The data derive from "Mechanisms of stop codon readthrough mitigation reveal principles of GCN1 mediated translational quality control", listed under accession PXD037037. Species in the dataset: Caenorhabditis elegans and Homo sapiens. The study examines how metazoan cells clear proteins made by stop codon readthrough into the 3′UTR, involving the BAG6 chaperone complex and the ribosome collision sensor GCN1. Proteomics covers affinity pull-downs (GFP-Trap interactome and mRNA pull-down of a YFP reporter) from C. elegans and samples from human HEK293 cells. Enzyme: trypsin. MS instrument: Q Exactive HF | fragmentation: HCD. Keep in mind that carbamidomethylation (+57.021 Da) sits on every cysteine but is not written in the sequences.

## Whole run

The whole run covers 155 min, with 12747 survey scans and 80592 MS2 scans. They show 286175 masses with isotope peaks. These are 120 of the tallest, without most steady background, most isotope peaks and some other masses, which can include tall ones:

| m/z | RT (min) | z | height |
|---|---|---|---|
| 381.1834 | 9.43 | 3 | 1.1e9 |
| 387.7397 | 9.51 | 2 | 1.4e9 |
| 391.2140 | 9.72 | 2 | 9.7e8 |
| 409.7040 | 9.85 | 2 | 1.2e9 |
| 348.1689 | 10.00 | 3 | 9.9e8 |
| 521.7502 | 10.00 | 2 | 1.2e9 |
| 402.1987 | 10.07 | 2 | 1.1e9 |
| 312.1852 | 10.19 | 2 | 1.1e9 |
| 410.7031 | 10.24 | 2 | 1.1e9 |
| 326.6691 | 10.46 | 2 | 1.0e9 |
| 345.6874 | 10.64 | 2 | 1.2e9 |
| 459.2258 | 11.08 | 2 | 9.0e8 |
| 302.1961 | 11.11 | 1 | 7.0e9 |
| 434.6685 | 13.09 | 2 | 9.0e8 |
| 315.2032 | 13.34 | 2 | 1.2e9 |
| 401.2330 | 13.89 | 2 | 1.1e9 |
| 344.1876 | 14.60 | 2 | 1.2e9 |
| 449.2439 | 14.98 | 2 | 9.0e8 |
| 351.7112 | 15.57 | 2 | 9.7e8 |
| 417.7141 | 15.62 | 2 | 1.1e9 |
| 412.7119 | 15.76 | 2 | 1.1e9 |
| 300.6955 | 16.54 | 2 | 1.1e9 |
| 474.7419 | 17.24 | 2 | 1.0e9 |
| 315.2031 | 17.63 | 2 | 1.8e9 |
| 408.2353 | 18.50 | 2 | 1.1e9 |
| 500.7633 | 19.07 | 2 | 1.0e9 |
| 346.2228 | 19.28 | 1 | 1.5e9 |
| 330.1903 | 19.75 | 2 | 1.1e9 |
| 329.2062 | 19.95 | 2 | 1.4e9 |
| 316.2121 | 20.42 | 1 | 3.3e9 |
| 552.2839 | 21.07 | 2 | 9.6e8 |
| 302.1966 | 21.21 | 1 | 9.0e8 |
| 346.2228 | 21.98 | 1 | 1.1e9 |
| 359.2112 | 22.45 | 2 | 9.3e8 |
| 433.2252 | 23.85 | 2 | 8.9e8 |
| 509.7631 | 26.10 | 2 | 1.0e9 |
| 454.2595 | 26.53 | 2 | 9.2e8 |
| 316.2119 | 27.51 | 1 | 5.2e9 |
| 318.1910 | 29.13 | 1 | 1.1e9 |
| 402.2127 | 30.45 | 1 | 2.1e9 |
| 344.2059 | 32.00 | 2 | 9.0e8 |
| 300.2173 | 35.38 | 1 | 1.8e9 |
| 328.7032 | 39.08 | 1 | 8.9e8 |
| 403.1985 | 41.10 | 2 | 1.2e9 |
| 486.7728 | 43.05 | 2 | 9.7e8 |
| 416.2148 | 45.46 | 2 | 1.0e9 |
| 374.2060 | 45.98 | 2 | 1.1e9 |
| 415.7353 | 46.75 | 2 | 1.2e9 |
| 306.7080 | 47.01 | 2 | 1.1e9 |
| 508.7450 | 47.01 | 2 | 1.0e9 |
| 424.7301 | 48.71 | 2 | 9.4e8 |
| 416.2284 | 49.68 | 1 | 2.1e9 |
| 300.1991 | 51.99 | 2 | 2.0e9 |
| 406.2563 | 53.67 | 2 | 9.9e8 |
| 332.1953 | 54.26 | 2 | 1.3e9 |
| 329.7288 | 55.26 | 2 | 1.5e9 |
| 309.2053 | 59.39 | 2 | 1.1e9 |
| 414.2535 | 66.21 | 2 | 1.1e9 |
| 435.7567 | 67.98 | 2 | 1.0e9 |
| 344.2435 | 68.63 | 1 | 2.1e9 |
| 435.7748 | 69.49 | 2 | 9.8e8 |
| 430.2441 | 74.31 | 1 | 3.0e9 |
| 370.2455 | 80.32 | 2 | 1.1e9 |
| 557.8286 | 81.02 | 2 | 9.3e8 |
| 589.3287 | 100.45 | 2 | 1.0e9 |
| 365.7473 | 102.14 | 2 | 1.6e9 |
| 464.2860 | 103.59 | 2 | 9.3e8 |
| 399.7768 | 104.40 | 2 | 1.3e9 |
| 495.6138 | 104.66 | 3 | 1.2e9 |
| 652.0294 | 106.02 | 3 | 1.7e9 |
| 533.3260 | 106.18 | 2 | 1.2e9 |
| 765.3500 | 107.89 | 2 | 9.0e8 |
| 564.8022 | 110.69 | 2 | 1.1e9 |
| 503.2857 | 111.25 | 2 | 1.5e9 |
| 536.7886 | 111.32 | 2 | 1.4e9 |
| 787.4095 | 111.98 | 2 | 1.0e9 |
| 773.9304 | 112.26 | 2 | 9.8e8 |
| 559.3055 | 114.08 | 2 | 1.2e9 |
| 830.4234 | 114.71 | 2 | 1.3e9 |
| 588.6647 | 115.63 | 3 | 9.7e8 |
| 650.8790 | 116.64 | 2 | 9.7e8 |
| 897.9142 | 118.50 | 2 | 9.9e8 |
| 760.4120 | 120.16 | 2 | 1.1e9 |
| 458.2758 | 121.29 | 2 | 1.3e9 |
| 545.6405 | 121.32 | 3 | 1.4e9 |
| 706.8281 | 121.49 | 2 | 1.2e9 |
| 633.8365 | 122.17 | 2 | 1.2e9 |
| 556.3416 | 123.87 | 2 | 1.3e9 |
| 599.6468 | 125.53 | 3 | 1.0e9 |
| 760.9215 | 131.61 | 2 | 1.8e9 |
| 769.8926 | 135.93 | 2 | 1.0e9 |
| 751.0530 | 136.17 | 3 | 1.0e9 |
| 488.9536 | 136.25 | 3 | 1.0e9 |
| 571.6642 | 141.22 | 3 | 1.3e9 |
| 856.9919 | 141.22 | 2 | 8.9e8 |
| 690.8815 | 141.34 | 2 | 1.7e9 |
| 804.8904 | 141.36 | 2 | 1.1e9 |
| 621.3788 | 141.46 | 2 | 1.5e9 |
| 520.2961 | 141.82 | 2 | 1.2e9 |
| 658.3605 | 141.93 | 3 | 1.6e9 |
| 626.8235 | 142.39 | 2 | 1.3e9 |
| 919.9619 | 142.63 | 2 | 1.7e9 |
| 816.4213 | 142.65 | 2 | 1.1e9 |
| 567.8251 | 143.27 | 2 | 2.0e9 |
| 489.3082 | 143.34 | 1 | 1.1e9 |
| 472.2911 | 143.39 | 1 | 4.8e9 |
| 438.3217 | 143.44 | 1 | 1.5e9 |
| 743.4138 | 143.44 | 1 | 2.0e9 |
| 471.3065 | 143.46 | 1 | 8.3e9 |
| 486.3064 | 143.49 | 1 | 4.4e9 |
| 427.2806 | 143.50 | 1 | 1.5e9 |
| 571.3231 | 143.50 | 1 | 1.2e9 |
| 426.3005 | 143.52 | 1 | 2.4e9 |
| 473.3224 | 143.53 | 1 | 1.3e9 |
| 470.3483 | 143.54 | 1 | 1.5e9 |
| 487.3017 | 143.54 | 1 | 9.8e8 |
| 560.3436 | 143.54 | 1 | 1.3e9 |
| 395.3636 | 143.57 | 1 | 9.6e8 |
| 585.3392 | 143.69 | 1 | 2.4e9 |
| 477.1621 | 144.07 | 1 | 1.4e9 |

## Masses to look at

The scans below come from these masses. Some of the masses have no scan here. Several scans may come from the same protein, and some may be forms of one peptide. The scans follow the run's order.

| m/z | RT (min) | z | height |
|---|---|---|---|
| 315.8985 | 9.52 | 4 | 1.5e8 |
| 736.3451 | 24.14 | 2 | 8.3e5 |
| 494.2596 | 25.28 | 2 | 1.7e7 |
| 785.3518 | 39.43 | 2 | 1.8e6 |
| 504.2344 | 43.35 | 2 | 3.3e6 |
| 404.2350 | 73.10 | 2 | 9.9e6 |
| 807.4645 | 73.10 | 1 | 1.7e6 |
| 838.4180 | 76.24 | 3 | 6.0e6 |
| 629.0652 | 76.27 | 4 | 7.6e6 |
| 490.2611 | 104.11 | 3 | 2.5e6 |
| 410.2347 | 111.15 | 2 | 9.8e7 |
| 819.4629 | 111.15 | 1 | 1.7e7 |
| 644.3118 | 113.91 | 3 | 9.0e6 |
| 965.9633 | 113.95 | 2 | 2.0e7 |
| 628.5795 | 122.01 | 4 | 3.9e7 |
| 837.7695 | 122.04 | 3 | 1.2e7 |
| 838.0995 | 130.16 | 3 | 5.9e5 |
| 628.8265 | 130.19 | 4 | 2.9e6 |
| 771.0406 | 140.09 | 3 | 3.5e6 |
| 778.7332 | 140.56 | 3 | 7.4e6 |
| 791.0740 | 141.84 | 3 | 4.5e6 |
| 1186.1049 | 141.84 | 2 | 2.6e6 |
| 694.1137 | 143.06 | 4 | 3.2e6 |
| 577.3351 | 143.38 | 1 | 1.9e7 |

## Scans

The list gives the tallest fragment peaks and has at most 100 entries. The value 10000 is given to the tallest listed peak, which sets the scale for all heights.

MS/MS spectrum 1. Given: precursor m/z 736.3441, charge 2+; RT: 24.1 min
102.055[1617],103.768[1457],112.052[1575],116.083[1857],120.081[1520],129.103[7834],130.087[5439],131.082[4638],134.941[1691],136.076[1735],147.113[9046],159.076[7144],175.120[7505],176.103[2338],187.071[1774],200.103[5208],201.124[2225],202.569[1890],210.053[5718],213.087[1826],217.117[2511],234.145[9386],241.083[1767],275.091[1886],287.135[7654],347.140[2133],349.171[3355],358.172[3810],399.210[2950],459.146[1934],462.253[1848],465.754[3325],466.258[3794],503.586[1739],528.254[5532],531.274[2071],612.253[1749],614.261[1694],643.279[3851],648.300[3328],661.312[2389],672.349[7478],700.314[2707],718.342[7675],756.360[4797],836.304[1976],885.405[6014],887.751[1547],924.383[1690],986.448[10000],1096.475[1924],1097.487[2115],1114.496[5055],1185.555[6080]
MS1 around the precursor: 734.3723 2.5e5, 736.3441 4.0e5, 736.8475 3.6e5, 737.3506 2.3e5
Peptide: SAQAQTELDESHR
Confidence in the match: near certain, 99%
Source protein: Dynein regulatory complex subunit 4 (CELE_Y18D10A.11, Q9XW20)
Annotation: [(102.055, "imm E"), (131.082, "a2"), (159.076, "b2"), (175.120, "y1"), (287.135, "b3"), (358.172, "b4"), (399.210, "y3"), (528.254, "y4"), (643.279, "y5"), (648.300, "y11-H2O(2+)"), (756.360, "y6"), (885.405, "y7"), (986.448, "y8"), (1097.487, "y9-NH3"), (1114.496, "y9"), (1185.555, "y10")]

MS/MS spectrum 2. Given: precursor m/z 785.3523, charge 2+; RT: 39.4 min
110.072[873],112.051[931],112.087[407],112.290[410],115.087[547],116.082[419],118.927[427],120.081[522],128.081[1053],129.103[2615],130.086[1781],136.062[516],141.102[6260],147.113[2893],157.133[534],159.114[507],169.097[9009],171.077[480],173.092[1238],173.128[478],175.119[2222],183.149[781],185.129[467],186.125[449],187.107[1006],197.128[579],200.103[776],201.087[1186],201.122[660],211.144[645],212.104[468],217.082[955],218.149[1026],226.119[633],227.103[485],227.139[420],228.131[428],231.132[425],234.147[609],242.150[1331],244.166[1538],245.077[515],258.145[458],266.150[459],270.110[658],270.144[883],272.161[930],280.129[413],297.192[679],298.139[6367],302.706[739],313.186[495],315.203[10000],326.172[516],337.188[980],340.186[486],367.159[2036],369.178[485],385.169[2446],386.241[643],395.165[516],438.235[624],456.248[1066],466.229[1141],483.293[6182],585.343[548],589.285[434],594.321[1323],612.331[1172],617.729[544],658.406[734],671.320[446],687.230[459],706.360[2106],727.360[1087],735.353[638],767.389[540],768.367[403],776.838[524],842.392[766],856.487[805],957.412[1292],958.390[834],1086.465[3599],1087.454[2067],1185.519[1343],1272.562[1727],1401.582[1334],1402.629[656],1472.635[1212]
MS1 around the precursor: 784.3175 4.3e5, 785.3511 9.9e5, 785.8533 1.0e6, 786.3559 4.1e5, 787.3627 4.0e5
Peptide: PAESVEDDDEPAPAK
Confidence in the match: near certain, 99%
Source protein: Protein CASC3 (casc-3, G5EDE4)
Annotation: [(129.103, "y1-H2O"), (130.086, "y1-NH3"), (141.102, "a2"), (147.113, "y1"), (159.114, "int(SV-CO)"), (169.097, "b2"), (173.092, "int(AE-CO)"), (187.107, "int(SV)"), (201.087, "int(AE)"), (201.122, "y2-NH3"), (217.082, "int(ES)"), (218.149, "y2"), (227.103, "int(EP)"), (245.077, "int(ED)"), (266.150, "int(PAP)"), (270.144, "a3"), (280.129, "b3-H2O"), (297.192, "y3-H2O"), (298.139, "b3"), (315.203, "y3"), (337.188, "int(PAPA)"), (367.159, "b4-H2O"), (385.169, "b4"), (386.241, "y4"), (466.229, "b5-H2O"), (483.293, "y5"), (594.321, "y6-H2O"), (612.331, "y6"), (727.360, "y7"), (776.838, "precursor-NH3(2+)"), (842.392, "y8"), (957.412, "y9"), (1086.465, "y10"), (1185.519, "y11"), (1272.562, "y12"), (1401.582, "y13"), (1472.635, "y14")]

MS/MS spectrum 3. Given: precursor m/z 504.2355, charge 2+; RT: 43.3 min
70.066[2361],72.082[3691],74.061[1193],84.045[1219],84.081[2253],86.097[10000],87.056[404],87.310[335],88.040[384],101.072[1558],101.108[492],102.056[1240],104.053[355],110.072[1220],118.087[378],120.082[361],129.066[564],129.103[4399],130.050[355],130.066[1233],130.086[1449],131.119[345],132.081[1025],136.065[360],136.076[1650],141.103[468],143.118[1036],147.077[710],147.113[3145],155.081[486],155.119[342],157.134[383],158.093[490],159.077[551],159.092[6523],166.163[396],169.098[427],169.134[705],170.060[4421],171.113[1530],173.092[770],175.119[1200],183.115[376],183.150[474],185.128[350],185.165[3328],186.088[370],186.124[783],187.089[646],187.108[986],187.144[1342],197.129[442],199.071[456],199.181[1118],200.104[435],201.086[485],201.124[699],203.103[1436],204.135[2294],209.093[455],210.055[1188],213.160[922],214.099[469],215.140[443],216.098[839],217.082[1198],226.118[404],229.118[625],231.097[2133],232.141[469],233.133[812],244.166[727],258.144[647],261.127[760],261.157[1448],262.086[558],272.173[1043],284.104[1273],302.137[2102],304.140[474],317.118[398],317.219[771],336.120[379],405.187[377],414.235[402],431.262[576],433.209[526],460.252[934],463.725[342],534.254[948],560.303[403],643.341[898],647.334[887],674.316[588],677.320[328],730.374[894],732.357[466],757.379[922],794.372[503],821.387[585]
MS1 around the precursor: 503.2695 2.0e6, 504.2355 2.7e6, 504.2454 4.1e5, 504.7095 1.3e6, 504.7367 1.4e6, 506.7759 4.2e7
Peptide: WNM[+15.9949]ENLGK
Confidence in the match: near certain, 99%
Source protein: Histidine phosphatase family protein (acp-6, Q9GUF2)
Annotation: [(84.045, "imm E-H2O"), (84.081, "imm K-NH3"), (86.097, "imm L/I"), (87.056, "imm N"), (101.108, "imm K"), (102.056, "imm E"), (104.053, "imm M"), (129.103, "y1-H2O"), (130.086, "y1-NH3"), (147.113, "y1"), (159.092, "imm W"), (186.124, "y2-H2O"), (187.108, "y2-NH3"), (204.135, "y2"), (284.104, "b2-NH3"), (317.219, "y3"), (414.235, "y4-NH3"), (431.262, "y4"), (560.303, "y5"), (643.341, "y6-CH4SO"), (821.387, "y7")]

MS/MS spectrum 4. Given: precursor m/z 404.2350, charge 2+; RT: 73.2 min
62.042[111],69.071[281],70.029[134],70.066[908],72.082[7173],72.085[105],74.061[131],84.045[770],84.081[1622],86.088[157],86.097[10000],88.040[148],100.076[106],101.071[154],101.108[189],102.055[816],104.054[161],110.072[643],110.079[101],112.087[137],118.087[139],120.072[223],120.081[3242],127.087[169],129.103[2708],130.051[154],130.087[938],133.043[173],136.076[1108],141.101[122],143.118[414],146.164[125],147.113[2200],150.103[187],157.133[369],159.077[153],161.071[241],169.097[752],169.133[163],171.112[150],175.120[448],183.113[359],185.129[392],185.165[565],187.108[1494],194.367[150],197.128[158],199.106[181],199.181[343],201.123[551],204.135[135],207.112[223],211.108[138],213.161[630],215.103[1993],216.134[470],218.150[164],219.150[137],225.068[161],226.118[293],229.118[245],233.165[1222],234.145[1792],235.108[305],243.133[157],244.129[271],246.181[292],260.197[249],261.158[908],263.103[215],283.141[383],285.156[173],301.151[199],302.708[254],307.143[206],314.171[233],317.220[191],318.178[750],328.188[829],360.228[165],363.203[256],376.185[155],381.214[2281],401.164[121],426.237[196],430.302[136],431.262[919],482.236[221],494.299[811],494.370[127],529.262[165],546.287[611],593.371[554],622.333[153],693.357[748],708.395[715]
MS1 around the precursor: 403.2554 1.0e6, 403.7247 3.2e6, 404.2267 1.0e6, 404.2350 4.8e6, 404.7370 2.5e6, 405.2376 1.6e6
Peptide: VDVLYAK
Confidence in the match: very likely, 90%
Other candidates: AIEIFSK (long shot, 5%)
Source protein: Activating signal cointegrator 1 complex subunit 1 (ASCC1, Q8N9N2, Homo sapiens)
Annotation (first sequence): [(72.082, "imm V"), (84.081, "imm K-NH3"), (86.097, "imm L/I"), (88.040, "imm D"), (101.108, "imm K"), (129.103, "y1-H2O"), (130.087, "y1-NH3"), (136.076, "imm Y"), (147.113, "y1"), (185.165, "int(VL-CO)"), (187.108, "a2"), (201.123, "y2-NH3"), (207.112, "int(YA-CO)"), (213.161, "int(VL)"), (215.103, "b2"), (218.150, "y2"), (235.108, "int(YA)"), (314.171, "b3"), (328.188, "int(DVL)"), (363.203, "y3-H2O"), (381.214, "y3"), (494.299, "y4"), (593.371, "y5"), (708.395, "y6")]

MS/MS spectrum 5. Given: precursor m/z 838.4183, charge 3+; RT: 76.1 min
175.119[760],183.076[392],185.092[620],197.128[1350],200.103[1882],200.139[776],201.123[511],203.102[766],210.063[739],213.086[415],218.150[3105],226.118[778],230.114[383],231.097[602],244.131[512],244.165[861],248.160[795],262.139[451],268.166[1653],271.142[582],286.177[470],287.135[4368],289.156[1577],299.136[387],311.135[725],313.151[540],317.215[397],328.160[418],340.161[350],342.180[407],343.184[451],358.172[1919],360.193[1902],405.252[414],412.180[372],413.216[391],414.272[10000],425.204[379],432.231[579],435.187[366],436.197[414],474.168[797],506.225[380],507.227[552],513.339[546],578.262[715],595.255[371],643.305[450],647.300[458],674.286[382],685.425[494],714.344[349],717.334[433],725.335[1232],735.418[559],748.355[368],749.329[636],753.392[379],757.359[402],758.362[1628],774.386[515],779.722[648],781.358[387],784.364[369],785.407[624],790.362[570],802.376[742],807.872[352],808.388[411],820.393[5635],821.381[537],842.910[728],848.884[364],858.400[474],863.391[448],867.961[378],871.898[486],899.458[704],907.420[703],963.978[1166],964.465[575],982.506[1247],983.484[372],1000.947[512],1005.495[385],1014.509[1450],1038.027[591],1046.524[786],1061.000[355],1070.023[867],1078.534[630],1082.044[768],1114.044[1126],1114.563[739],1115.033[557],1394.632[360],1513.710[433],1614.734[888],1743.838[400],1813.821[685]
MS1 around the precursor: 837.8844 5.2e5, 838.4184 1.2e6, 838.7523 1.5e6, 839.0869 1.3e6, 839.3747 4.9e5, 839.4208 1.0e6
Peptide: SAQAQTELDESHRDIM[+15.9949]TAVPVAK
Confidence in the match: near certain, 99%
Source protein: Dynein regulatory complex subunit 4 (CELE_Y18D10A.11, Q9XW20)
Annotation: [(200.139, "y2-H2O"), (201.123, "y2-NH3"), (218.150, "y2"), (268.166, "int(AVP)"), (271.142, "int(AQA)"), (287.135, "b3"), (317.215, "y3"), (328.160, "int(QAQ)"), (340.161, "b4-H2O"), (358.172, "b4"), (414.272, "y4"), (513.339, "y5"), (685.425, "y7"), (785.407, "y14(2+)"), (842.910, "y15(2+)"), (899.458, "y16(2+)"), (963.978, "y17(2+)"), (982.506, "y18-CH4SO(2+)"), (1000.947, "b18(2+)"), (1005.495, "y18-H2O(2+)"), (1014.509, "y18(2+)"), (1070.023, "y19-NH3(2+)"), (1078.534, "y19(2+)"), (1114.044, "y20(2+)")]

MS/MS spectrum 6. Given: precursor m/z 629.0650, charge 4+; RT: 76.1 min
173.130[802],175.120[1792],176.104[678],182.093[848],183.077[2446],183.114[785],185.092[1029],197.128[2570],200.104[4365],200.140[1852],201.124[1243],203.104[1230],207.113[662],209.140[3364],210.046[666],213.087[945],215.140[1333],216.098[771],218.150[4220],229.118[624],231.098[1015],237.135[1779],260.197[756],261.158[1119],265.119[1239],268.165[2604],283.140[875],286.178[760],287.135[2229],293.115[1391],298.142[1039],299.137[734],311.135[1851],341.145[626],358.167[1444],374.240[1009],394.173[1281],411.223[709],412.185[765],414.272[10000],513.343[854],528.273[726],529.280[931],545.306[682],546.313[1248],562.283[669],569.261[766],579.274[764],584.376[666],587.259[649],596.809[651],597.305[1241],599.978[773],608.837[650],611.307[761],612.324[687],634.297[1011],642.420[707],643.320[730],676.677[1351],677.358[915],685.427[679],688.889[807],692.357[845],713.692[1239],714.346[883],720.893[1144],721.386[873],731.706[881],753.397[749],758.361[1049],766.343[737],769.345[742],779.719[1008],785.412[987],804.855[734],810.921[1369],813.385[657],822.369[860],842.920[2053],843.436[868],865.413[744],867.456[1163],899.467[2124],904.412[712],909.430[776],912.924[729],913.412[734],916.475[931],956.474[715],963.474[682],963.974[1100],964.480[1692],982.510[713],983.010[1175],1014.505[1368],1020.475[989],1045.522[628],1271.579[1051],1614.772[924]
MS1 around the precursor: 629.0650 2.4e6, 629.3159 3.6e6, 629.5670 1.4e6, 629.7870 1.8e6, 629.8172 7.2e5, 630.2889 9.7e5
The same neutral mass as scan 5, at another charge and at about the same time. Shared peaks include scan 5's y4, y5, y7, y14(2+), y15(2+), y16(2+), y17(2+) and y18(2+).
Peptide: SAQAQTELDESHRDIM[+15.9949]TAVPVAK
Confidence in the match: near certain, 99%
Source protein: Dynein regulatory complex subunit 4 (CELE_Y18D10A.11, Q9XW20)
Annotation: [(200.140, "y2-H2O"), (201.124, "y2-NH3"), (218.150, "y2"), (268.165, "int(AVP)"), (287.135, "b3"), (341.145, "b4-NH3"), (358.167, "b4"), (414.272, "y4"), (513.343, "y5"), (562.283, "y15(3+)"), (569.261, "b6-H2O"), (584.376, "y6"), (599.978, "y16(3+)"), (608.837, "y11(2+)"), (676.677, "y18(3+)"), (677.358, "y12(2+)"), (685.427, "y7"), (688.889, "y13-CH4SO(2+)"), (720.893, "y13(2+)"), (785.412, "y14(2+)"), (810.921, "y15-CH4SO(2+)"), (842.920, "y15(2+)"), (899.467, "y16(2+)"), (963.974, "y17(2+)"), (964.480, "y17(2+)+i"), (982.510, "y18-CH4SO(2+)"), (983.010, "y18-CH4SO(2+)+i"), (1014.505, "y18(2+)")]

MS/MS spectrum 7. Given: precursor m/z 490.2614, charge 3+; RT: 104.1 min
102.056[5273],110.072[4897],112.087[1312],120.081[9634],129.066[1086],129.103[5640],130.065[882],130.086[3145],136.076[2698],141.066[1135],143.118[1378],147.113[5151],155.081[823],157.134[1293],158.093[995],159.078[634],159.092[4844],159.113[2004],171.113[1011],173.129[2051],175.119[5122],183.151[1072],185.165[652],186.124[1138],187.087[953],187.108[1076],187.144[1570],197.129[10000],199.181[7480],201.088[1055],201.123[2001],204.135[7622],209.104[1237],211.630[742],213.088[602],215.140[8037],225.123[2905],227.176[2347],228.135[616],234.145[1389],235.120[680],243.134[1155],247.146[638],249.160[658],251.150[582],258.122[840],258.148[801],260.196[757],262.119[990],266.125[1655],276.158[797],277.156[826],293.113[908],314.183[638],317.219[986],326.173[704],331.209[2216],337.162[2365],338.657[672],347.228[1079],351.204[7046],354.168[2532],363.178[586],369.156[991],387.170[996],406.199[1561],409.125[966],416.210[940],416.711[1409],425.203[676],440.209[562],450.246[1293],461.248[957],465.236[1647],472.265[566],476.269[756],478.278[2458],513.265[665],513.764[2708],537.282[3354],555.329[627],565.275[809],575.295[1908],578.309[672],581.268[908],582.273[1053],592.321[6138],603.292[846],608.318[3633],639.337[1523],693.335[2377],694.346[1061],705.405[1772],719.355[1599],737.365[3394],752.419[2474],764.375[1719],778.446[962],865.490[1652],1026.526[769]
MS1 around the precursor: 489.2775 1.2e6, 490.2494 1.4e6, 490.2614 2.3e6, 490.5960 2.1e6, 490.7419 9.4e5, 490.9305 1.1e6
Peptide: GAHALQDALNFGVR
Confidence in the match: near certain, 99%
Source protein: Trifunctional purine biosynthetic protein adenosine-3 (CELE_F38B6.4, Q20143)
Annotation: [(110.072, "imm H"), (112.087, "imm R-NH3"), (120.081, "imm F"), (129.066, "b2"), (158.093, "y1-NH3"), (175.119, "y1"), (266.125, "b3"), (314.183, "y3-NH3"), (331.209, "y3"), (337.162, "b4"), (338.657, "b7-NH3(2+)"), (450.246, "b5"), (461.248, "y4-NH3"), (478.278, "y4"), (575.295, "y5-NH3"), (578.309, "b6"), (592.321, "y5"), (693.335, "b7"), (705.405, "y6"), (764.375, "b8")]

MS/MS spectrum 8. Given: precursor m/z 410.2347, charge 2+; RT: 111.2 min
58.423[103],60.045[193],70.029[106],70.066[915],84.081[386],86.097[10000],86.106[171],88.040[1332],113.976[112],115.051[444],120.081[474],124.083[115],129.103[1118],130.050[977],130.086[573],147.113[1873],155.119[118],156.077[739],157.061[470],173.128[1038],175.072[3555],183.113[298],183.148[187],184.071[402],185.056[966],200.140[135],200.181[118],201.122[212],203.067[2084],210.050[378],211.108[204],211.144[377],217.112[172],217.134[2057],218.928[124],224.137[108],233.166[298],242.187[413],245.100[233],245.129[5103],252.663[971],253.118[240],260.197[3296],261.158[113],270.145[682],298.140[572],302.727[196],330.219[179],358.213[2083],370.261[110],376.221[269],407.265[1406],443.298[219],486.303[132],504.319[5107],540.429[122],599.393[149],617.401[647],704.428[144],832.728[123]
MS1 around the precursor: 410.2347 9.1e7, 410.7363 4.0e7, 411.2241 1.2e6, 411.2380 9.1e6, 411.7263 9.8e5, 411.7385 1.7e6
Peptide: DSLPFLK
Confidence in the match: near certain, 99%
Source protein: Histidine phosphatase family protein (acp-6, Q9GUF2)
Annotation: [(60.045, "imm S"), (70.066, "imm P"), (84.081, "imm K-NH3"), (86.097, "imm L/I"), (88.040, "a1"), (120.081, "imm F"), (129.103, "y1-H2O"), (130.086, "y1-NH3"), (147.113, "y1"), (173.128, "int(SL-CO)"), (175.072, "a2"), (183.113, "int(SL-H2O)"), (183.148, "int(LP-CO)"), (185.056, "b2-H2O"), (201.122, "int(SL)"), (203.067, "b2"), (211.144, "int(LP)"), (217.134, "int(PF-CO)"), (233.166, "int(FL-CO)"), (242.187, "y2-H2O"), (245.129, "int(PF)"), (252.663, "y4(2+)"), (260.197, "y2"), (261.158, "int(FL)"), (298.140, "b3-H2O"), (358.213, "int(LPF)"), (407.265, "y3"), (504.319, "y4"), (617.401, "y5")]

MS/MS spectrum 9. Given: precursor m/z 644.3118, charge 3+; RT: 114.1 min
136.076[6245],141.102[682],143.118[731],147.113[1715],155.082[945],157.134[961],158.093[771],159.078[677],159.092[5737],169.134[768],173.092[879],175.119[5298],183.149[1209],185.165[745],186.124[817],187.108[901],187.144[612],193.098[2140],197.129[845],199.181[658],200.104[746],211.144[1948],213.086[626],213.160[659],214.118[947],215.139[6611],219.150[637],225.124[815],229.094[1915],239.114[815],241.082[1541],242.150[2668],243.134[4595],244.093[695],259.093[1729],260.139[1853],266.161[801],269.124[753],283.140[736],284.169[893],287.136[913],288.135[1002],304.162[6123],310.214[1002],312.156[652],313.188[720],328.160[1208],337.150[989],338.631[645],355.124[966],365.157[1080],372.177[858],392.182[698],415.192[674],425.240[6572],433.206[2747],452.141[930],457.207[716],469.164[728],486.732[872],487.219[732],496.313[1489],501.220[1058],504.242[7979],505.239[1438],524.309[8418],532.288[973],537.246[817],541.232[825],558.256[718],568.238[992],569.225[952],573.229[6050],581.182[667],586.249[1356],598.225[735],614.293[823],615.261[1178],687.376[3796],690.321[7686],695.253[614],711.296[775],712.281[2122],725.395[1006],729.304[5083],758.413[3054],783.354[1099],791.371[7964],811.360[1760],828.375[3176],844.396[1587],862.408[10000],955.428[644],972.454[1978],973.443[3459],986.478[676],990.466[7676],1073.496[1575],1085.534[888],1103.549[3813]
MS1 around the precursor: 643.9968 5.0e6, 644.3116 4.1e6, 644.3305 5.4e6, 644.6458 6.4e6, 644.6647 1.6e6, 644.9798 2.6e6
Peptide: LEEENNVLQATWAEER
Confidence in the match: near certain, 99%
Source protein: Dynein regulatory complex subunit 4 (CELE_Y18D10A.11, Q9XW20)
Annotation: [(155.082, "int(AT-H2O)"), (158.093, "y1-NH3"), (159.092, "imm W"), (173.092, "int(AT)"), (175.119, "y1"), (185.165, "int(VL-CO)"), (186.124, "int(NV-CO)"), (200.104, "int(QA)"), (213.160, "int(VL)"), (214.118, "int(NV)"), (215.139, "a2"), (225.124, "b2-H2O"), (229.094, "int(NN)"), (241.082, "int(EE-H2O)"), (242.150, "int(LQ)"), (243.134, "b2"), (244.093, "int(EN)"), (259.093, "int(EE)"), (260.139, "int(TW-CO)"), (287.136, "y2-NH3"), (288.135, "int(TW)"), (304.162, "y2"), (313.188, "int(LQA)"), (328.160, "int(NNV)"), (337.150, "y5-NH3(2+)"), (372.177, "b3"), (415.192, "y3-H2O"), (433.206, "y3"), (457.207, "int(ENNV)"), (486.732, "y8-H2O(2+)"), (487.219, "y4-NH3"), (501.220, "b4"), (504.242, "y4"), (615.261, "b5"), (690.321, "y5"), (711.296, "b6-H2O"), (712.281, "b6-NH3"), (729.304, "b6"), (791.371, "y6"), (828.375, "b7"), (844.396, "y7-H2O"), (862.408, "y7"), (972.454, "y8-H2O"), (973.443, "y8-NH3"), (990.466, "y8"), (1085.534, "y9-H2O"), (1103.549, "y9")]

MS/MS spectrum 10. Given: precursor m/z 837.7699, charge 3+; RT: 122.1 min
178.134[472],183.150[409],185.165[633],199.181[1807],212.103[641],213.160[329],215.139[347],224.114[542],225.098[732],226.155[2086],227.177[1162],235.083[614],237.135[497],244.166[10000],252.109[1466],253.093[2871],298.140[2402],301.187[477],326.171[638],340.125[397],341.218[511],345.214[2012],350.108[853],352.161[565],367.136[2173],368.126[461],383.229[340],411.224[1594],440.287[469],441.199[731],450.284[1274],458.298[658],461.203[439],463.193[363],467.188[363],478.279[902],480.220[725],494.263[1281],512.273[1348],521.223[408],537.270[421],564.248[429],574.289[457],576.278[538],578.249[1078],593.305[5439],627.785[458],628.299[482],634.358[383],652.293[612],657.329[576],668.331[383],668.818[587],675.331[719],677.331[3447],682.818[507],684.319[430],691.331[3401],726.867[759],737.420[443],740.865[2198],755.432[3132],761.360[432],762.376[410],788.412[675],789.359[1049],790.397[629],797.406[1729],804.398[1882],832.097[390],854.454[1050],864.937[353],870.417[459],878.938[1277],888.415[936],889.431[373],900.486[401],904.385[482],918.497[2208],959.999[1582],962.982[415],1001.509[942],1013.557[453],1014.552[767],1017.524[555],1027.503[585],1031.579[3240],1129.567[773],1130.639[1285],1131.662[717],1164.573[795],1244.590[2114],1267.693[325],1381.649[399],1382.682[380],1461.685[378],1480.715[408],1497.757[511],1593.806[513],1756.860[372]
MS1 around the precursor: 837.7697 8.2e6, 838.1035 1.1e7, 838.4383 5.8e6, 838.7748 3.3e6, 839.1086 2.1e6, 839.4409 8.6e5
Peptide: LLNHDPNPIDDHVIYPAELTPK
Confidence in the match: near certain, 99%
Source protein: Histidine phosphatase family protein (acp-6, Q9GUF2)
Annotation: [(185.165, "int(VI-CO)"), (199.181, "a2"), (212.103, "int(PN)"), (213.160, "int(VI)"), (215.139, "int(LT)"), (224.114, "int(NH-CO)"), (225.098, "int(HD-CO)"), (226.155, "y2-H2O"), (227.177, "b2"), (237.135, "int(HV)"), (244.166, "y2"), (252.109, "int(NH)"), (253.093, "int(HD)"), (298.140, "int(PAE)"), (326.171, "int(PID)"), (341.218, "b3"), (345.214, "y3"), (352.161, "int(DHV)"), (367.136, "int(NHD)"), (411.224, "int(PAEL)"), (440.287, "y4-H2O"), (441.199, "int(PIDD)"), (450.284, "a4"), (458.298, "y4"), (461.203, "int(YPAE)"), (467.188, "int(DDHV)"), (478.279, "b4"), (480.220, "int(LNHD)"), (512.273, "int(PAELT)"), (537.270, "int(PNPID)"), (576.278, "b5-NH3"), (593.305, "b5"), (634.358, "y11(2+)"), (652.293, "int(PNPIDD)"), (677.331, "int(PIDDHV)"), (682.818, "b12-NH3(2+)"), (691.331, "b12(2+)"), (737.420, "y7-H2O"), (740.865, "b13(2+)"), (755.432, "y7"), (762.376, "y20(3+)"), (797.406, "b14(2+)"), (804.398, "b7"), (832.097, "precursor-NH3(3+)"), (854.454, "y15(2+)"), (870.417, "b15-NH3(2+)"), (878.938, "b15(2+)"), (900.486, "y8-H2O"), (918.497, "y8"), (959.999, "y17(2+)"), (962.982, "b17(2+)"), (1013.557, "y9-H2O"), (1017.524, "y18(2+)"), (1027.503, "b18(2+)"), (1031.579, "y9"), (1129.567, "b10"), (1130.639, "y10"), (1244.590, "b11"), (1267.693, "y11"), (1381.649, "b12"), (1480.715, "b13"), (1497.757, "y13"), (1593.806, "b14"), (1756.860, "b15")]

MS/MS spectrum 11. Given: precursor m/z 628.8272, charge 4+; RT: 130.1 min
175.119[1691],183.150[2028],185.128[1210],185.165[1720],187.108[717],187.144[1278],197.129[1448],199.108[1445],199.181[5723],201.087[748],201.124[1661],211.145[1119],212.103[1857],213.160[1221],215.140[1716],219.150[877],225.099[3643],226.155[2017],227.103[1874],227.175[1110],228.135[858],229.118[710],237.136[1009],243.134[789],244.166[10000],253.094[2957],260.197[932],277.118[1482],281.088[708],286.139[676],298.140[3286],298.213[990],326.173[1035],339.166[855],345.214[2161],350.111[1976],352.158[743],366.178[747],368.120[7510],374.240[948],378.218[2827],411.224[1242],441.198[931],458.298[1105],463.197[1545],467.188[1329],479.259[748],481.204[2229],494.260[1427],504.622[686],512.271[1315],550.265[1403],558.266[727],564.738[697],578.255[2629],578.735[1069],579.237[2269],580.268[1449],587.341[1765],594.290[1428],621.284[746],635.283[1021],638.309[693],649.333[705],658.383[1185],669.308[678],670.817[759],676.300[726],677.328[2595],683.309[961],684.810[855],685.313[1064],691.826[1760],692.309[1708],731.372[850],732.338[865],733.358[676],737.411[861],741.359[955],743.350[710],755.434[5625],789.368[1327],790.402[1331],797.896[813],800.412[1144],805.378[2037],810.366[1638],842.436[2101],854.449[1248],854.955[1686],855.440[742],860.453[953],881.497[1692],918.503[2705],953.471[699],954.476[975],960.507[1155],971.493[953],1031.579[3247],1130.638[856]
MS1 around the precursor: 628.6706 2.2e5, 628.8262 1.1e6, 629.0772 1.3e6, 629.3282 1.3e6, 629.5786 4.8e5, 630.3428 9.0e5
Compared with scan 10, the neutral mass is about 0.99 Da heavier. Shared peaks include that scan's y2, y3, y4, y7, y8, y9, y10 and y15(2+). Shifted by that mass, divided by the ion's charge: that scan's b4 to 479.259, b5 to 594.290, b7 to 805.378, b12(2+) to 691.826, b13(2+) to 741.359.
Peptide: LLN[+0.9840]HDPNPIDDHVIYPAELTPK
Confidence in the match: very likely, 95%
Source protein: Histidine phosphatase family protein (acp-6, Q9GUF2)
Annotation: [(199.181, "a2"), (226.155, "y2-H2O"), (227.175, "b2"), (244.166, "y2"), (298.140, "int(PAE)"), (326.173, "int(PID)"), (345.214, "y3"), (366.178, "int(LN[+0.9840]H)"), (368.120, "int(N[+0.9840]HD)"), (378.218, "y7(2+)"), (411.224, "int(PAEL)"), (441.198, "int(PIDD)"), (458.298, "y4"), (467.188, "int(DDHV)"), (479.259, "b4"), (481.204, "int(LN[+0.9840]HD)"), (512.271, "int(PAELT)"), (578.255, "int(PIDDH)"), (587.341, "y5"), (594.290, "b5"), (658.383, "y6"), (677.328, "int(PIDDHV)"), (683.309, "b12-NH3(2+)"), (691.826, "b12(2+)"), (732.338, "b13-H2O(2+)"), (737.411, "y7-H2O"), (741.359, "b13(2+)"), (755.434, "y7"), (789.368, "b14-NH3(2+)"), (797.896, "b14(2+)"), (800.412, "y21(3+)"), (805.378, "b7"), (854.449, "y15(2+)"), (854.955, "y15(2+)+i"), (918.503, "y8"), (954.476, "b17-H2O(2+)"), (1031.579, "y9"), (1130.638, "y10")]

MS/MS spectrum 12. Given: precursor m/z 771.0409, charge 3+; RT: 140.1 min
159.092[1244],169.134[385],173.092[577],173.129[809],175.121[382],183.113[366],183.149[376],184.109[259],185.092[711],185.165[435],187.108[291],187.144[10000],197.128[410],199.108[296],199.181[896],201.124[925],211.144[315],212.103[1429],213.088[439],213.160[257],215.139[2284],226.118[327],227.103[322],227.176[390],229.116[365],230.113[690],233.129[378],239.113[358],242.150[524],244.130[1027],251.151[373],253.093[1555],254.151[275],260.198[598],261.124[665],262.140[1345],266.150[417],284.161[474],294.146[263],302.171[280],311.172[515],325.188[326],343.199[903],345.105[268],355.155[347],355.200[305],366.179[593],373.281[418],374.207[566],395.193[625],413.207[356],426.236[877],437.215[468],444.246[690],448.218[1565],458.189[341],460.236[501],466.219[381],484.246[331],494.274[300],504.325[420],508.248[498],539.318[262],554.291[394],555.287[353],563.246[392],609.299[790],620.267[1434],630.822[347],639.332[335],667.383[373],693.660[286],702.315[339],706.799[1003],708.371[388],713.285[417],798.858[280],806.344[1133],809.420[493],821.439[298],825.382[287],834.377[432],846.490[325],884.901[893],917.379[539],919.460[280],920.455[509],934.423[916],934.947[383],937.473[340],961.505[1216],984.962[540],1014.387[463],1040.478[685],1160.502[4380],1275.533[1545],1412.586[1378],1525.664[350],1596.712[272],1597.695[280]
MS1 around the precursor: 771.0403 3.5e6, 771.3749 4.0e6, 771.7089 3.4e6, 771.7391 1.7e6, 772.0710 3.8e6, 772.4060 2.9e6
Peptide: TLQTVTAALHDPEQWGDWDK
Confidence in the match: near certain, 99%
Source protein: Histidine phosphatase family protein (acp-6, Q9GUF2)
Annotation: [(159.092, "imm W"), (173.092, "int(TA)"), (173.129, "int(TV-CO)"), (183.113, "int(TV-H2O)"), (185.092, "int(DP-CO)"), (187.144, "a2"), (197.128, "b2-H2O"), (199.108, "int(PE-CO)"), (201.124, "int(TV)"), (212.103, "int(QT-H2O)"), (213.088, "int(DP)"), (215.139, "b2"), (227.103, "int(PE)"), (230.113, "int(QT)"), (242.150, "int(LQ)"), (244.130, "y2-H2O"), (251.151, "int(LH)"), (253.093, "int(HD)"), (262.140, "y2"), (284.161, "int(TVT-H2O)"), (302.171, "int(TVT)"), (325.188, "b3-H2O"), (343.199, "b3"), (366.179, "int(LHD)"), (426.236, "b4-H2O"), (437.215, "int(ALHD)"), (444.246, "b4"), (448.218, "y3"), (563.246, "y4"), (620.267, "y5"), (706.799, "y11(2+)"), (713.285, "int(PEQWGD)"), (798.858, "y13(2+)"), (806.344, "y6"), (825.382, "y14-H2O(2+)"), (834.377, "y14(2+)"), (884.901, "y15(2+)"), (917.379, "y7-NH3"), (984.962, "y17(2+)"), (1040.478, "y18-NH3(2+)"), (1160.502, "y9"), (1275.533, "y10"), (1412.586, "y11"), (1525.664, "y12"), (1596.712, "y13")]

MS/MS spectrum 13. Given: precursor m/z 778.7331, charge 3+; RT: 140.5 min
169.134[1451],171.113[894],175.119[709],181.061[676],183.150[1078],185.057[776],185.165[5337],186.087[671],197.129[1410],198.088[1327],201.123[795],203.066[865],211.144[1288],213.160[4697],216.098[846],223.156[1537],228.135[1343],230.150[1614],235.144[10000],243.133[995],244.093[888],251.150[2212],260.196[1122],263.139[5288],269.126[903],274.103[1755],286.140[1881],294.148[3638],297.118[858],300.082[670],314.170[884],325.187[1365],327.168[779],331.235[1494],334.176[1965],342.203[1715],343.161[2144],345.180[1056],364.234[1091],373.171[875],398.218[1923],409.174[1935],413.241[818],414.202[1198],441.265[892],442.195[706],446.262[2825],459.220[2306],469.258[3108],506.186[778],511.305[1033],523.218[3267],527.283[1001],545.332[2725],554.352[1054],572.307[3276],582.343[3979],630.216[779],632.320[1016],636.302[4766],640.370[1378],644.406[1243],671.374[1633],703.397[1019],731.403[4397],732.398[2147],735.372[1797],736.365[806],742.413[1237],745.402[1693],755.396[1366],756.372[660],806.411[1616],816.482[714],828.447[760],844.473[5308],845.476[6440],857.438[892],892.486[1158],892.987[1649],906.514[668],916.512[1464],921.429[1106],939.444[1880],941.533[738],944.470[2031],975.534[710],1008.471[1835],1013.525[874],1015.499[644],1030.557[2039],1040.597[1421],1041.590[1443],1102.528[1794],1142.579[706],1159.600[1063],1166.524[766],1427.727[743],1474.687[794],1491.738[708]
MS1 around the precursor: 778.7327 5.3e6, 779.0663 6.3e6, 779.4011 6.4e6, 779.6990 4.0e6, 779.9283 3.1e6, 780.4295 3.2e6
Peptide: VYAFLHIPVQSASDAVLNDM[+15.9949]K
Confidence in the match: near certain, 99%
Source protein: Threonylcarbamoyladenosine tRNA methylthiotransferase (Y92H12BL.1, Q8MXQ7)
Annotation: [(230.150, "y2-CH4SO"), (235.144, "a2"), (263.139, "b2"), (274.103, "int(ASD)"), (286.140, "int(DAV)"), (294.148, "y2"), (325.187, "int(PVQ)"), (334.176, "b3"), (343.161, "int(LND)"), (345.180, "y3-CH4SO"), (364.234, "int(LHI)"), (373.171, "int(SDAV)"), (398.218, "int(FLH)"), (409.174, "y3"), (459.220, "y4-CH4SO"), (469.258, "int(AFLH)"), (506.186, "y4-NH3"), (511.305, "int(FLHI)"), (523.218, "y4"), (572.307, "y5-CH4SO"), (636.302, "y5"), (671.374, "y6-CH4SO"), (735.372, "y6"), (742.413, "y7-CH4SO"), (756.372, "b14-NH3(2+)"), (806.411, "y7"), (816.482, "a7"), (844.473, "b7"), (857.438, "y8-CH4SO"), (921.429, "y8"), (941.533, "b8"), (944.470, "y9-CH4SO"), (1008.471, "y9"), (1040.597, "b9"), (1166.524, "y11")]
Looks chimeric with: VLEAGGLDCDM[+15.9949]ENANSVVDALK/3 at m/z 779.37, with b2 213.160, y2 260.196, y3 331.235, b3 342.203, b4 413.241, y4 446.262, b6 527.283, y5 545.332, b7 640.370, b8 755.396, y8 845.476, y9 916.512, y10 1030.557, y11 1159.600

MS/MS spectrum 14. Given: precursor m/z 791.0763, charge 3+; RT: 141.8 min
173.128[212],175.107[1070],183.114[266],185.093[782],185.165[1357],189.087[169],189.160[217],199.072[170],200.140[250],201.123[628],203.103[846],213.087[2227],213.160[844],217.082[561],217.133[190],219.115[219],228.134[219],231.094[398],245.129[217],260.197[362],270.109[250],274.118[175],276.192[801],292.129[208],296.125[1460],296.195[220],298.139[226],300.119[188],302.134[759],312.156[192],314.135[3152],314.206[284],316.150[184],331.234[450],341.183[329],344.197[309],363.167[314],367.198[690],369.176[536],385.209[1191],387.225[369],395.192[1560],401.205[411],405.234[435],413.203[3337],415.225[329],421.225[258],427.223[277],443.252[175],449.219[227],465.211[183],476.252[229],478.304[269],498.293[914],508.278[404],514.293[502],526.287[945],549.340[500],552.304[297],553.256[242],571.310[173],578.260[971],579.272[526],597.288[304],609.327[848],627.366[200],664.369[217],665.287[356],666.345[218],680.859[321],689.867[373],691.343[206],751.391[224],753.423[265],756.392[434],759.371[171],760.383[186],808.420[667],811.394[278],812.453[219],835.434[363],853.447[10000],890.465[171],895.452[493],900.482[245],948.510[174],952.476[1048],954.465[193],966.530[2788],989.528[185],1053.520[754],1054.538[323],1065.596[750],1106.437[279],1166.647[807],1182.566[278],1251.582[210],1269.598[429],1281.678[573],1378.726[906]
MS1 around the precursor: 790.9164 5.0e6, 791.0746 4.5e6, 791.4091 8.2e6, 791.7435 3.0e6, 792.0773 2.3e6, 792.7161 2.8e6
Peptide: IVTEAIGSFALSETGSGSDAFALK
Confidence in the match: near certain, 99%
Source protein: Short/branched chain specific acyl-CoA dehydrogenase, mitochondrial (acdh-3, O44549)
Annotation: [(185.165, "a2"), (213.160, "b2"), (260.197, "y2"), (296.195, "b3-H2O"), (314.206, "b3"), (331.234, "y3"), (367.198, "y7-H2O(2+)"), (443.252, "b4"), (478.304, "y4"), (514.293, "b5"), (549.340, "y5"), (627.366, "b6"), (664.369, "y6"), (751.391, "y7"), (808.420, "y8"), (895.452, "y9"), (900.482, "b9-H2O"), (952.476, "y10"), (989.528, "b10"), (1053.520, "y11"), (1182.566, "y12"), (1251.582, "y13-H2O"), (1269.598, "y13")]

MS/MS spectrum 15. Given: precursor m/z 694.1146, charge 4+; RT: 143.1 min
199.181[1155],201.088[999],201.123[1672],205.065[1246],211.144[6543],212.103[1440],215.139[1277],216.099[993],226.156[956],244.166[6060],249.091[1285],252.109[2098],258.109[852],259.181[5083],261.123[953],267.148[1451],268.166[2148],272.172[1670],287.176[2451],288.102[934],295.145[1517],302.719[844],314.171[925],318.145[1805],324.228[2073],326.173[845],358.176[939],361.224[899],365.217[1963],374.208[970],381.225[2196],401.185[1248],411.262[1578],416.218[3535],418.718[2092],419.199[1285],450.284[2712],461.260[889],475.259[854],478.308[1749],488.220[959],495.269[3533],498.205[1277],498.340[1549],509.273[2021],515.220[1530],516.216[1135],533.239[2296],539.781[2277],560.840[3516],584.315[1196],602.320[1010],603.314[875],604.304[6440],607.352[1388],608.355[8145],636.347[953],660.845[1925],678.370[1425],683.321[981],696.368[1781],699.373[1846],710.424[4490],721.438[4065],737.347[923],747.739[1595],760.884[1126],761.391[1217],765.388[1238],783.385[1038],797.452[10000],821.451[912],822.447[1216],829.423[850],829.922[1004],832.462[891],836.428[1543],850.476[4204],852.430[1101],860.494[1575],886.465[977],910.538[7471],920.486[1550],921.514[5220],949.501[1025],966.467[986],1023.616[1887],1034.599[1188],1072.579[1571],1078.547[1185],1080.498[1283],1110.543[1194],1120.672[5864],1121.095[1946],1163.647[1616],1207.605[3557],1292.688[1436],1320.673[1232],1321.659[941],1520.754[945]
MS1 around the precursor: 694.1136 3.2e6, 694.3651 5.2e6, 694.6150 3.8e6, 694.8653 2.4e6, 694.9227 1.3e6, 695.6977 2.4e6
Peptide: LGM[+15.9949]TNPPYILDHLEEIAEILNHPK
Confidence in the match: near certain, 99%
Source protein: Threonylcarbamoyladenosine tRNA methylthiotransferase (Y92H12BL.1, Q8MXQ7)
Annotation: [(226.156, "y2-H2O"), (244.166, "y2"), (314.171, "int(EIA)"), (318.145, "b3"), (358.176, "int(PPY)"), (361.224, "y6(2+)"), (374.208, "int(PYI)"), (381.225, "y3"), (401.185, "b4-H2O"), (419.199, "b4"), (461.260, "y8(2+)"), (495.269, "y4"), (515.220, "b5-H2O"), (516.216, "b5-NH3"), (533.239, "b5"), (602.320, "int(PYILD)"), (608.355, "y5"), (699.373, "int(PPYILD)"), (721.438, "y6"), (747.739, "y19(3+)"), (829.423, "y14(2+)"), (829.922, "y14(2+)+i"), (832.462, "y7-H2O"), (850.476, "y7"), (921.514, "y8"), (1034.599, "y9"), (1072.579, "y18(2+)"), (1121.095, "y19(2+)"), (1163.647, "y10"), (1292.688, "y11"), (1321.659, "y23-H2O(2+)")]

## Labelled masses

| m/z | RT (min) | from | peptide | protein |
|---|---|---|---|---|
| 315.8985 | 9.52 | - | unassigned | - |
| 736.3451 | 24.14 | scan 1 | SAQAQTELDESHR | Dynein regulatory complex subunit 4 (Q9XW20) |
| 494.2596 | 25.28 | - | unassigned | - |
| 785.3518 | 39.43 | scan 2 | PAESVEDDDEPAPAK | casc-3 |
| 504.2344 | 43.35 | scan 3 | WNM[+15.9949]ENLGK | acp-6 |
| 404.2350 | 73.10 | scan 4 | VDVLYAK | ASCC1 |
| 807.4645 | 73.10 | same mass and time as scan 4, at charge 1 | VDVLYAK | ASCC1 |
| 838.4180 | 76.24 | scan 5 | SAQAQTELDESHRDIM[+15.9949]TAVPVAK | Dynein regulatory complex subunit 4 (Q9XW20) |
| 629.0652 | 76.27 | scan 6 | SAQAQTELDESHRDIM[+15.9949]TAVPVAK | Dynein regulatory complex subunit 4 (Q9XW20) |
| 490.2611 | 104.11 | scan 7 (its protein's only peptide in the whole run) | GAHALQDALNFGVR | Trifunctional purine biosynthetic protein adenosine-3 (Q20143) (rests on one peptide) |
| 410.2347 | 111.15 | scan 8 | DSLPFLK | acp-6 |
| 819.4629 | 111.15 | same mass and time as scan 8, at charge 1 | DSLPFLK | acp-6 |
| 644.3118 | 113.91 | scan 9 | LEEENNVLQATWAEER | Dynein regulatory complex subunit 4 (Q9XW20) |
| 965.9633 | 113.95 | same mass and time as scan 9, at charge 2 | LEEENNVLQATWAEER | Dynein regulatory complex subunit 4 (Q9XW20) |
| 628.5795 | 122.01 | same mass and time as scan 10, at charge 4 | LLNHDPNPIDDHVIYPAELTPK | acp-6 |
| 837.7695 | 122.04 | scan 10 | LLNHDPNPIDDHVIYPAELTPK | acp-6 |
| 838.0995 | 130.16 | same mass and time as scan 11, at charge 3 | LLN[+0.9840]HDPNPIDDHVIYPAELTPK | acp-6 |
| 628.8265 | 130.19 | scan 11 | LLN[+0.9840]HDPNPIDDHVIYPAELTPK | acp-6 |
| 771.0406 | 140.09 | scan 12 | TLQTVTAALHDPEQWGDWDK | acp-6 |
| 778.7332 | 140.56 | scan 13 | VYAFLHIPVQSASDAVLNDM[+15.9949]K | Y92H12BL.1 |
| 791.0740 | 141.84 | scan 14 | IVTEAIGSFALSETGSGSDAFALK | acdh-3 |
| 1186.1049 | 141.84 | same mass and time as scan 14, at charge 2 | IVTEAIGSFALSETGSGSDAFALK | acdh-3 |
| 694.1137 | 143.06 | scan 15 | LGM[+15.9949]TNPPYILDHLEEIAEILNHPK | Y92H12BL.1 |
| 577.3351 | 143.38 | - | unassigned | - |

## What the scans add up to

- Scans 1, 5, 6 and 9: 3 peptides of Dynein regulatory complex subunit 4 (CELE_Y18D10A.11, Q9XW20). These scans cover residues 146-161 and 178-200 of its 248 residues.
- Scans 3, 8, 10, 11 and 12: 4 peptides of Histidine phosphatase family protein (acp-6, Q9GUF2). These scans cover residues 108-127, 166-172, 191-198 and 325-346 of its 381 residues.
- Scans 13 and 15: 2 peptides of Threonylcarbamoyladenosine tRNA methylthiotransferase (Y92H12BL.1, Q8MXQ7). These scans cover residues 151-195 of its 425 residues.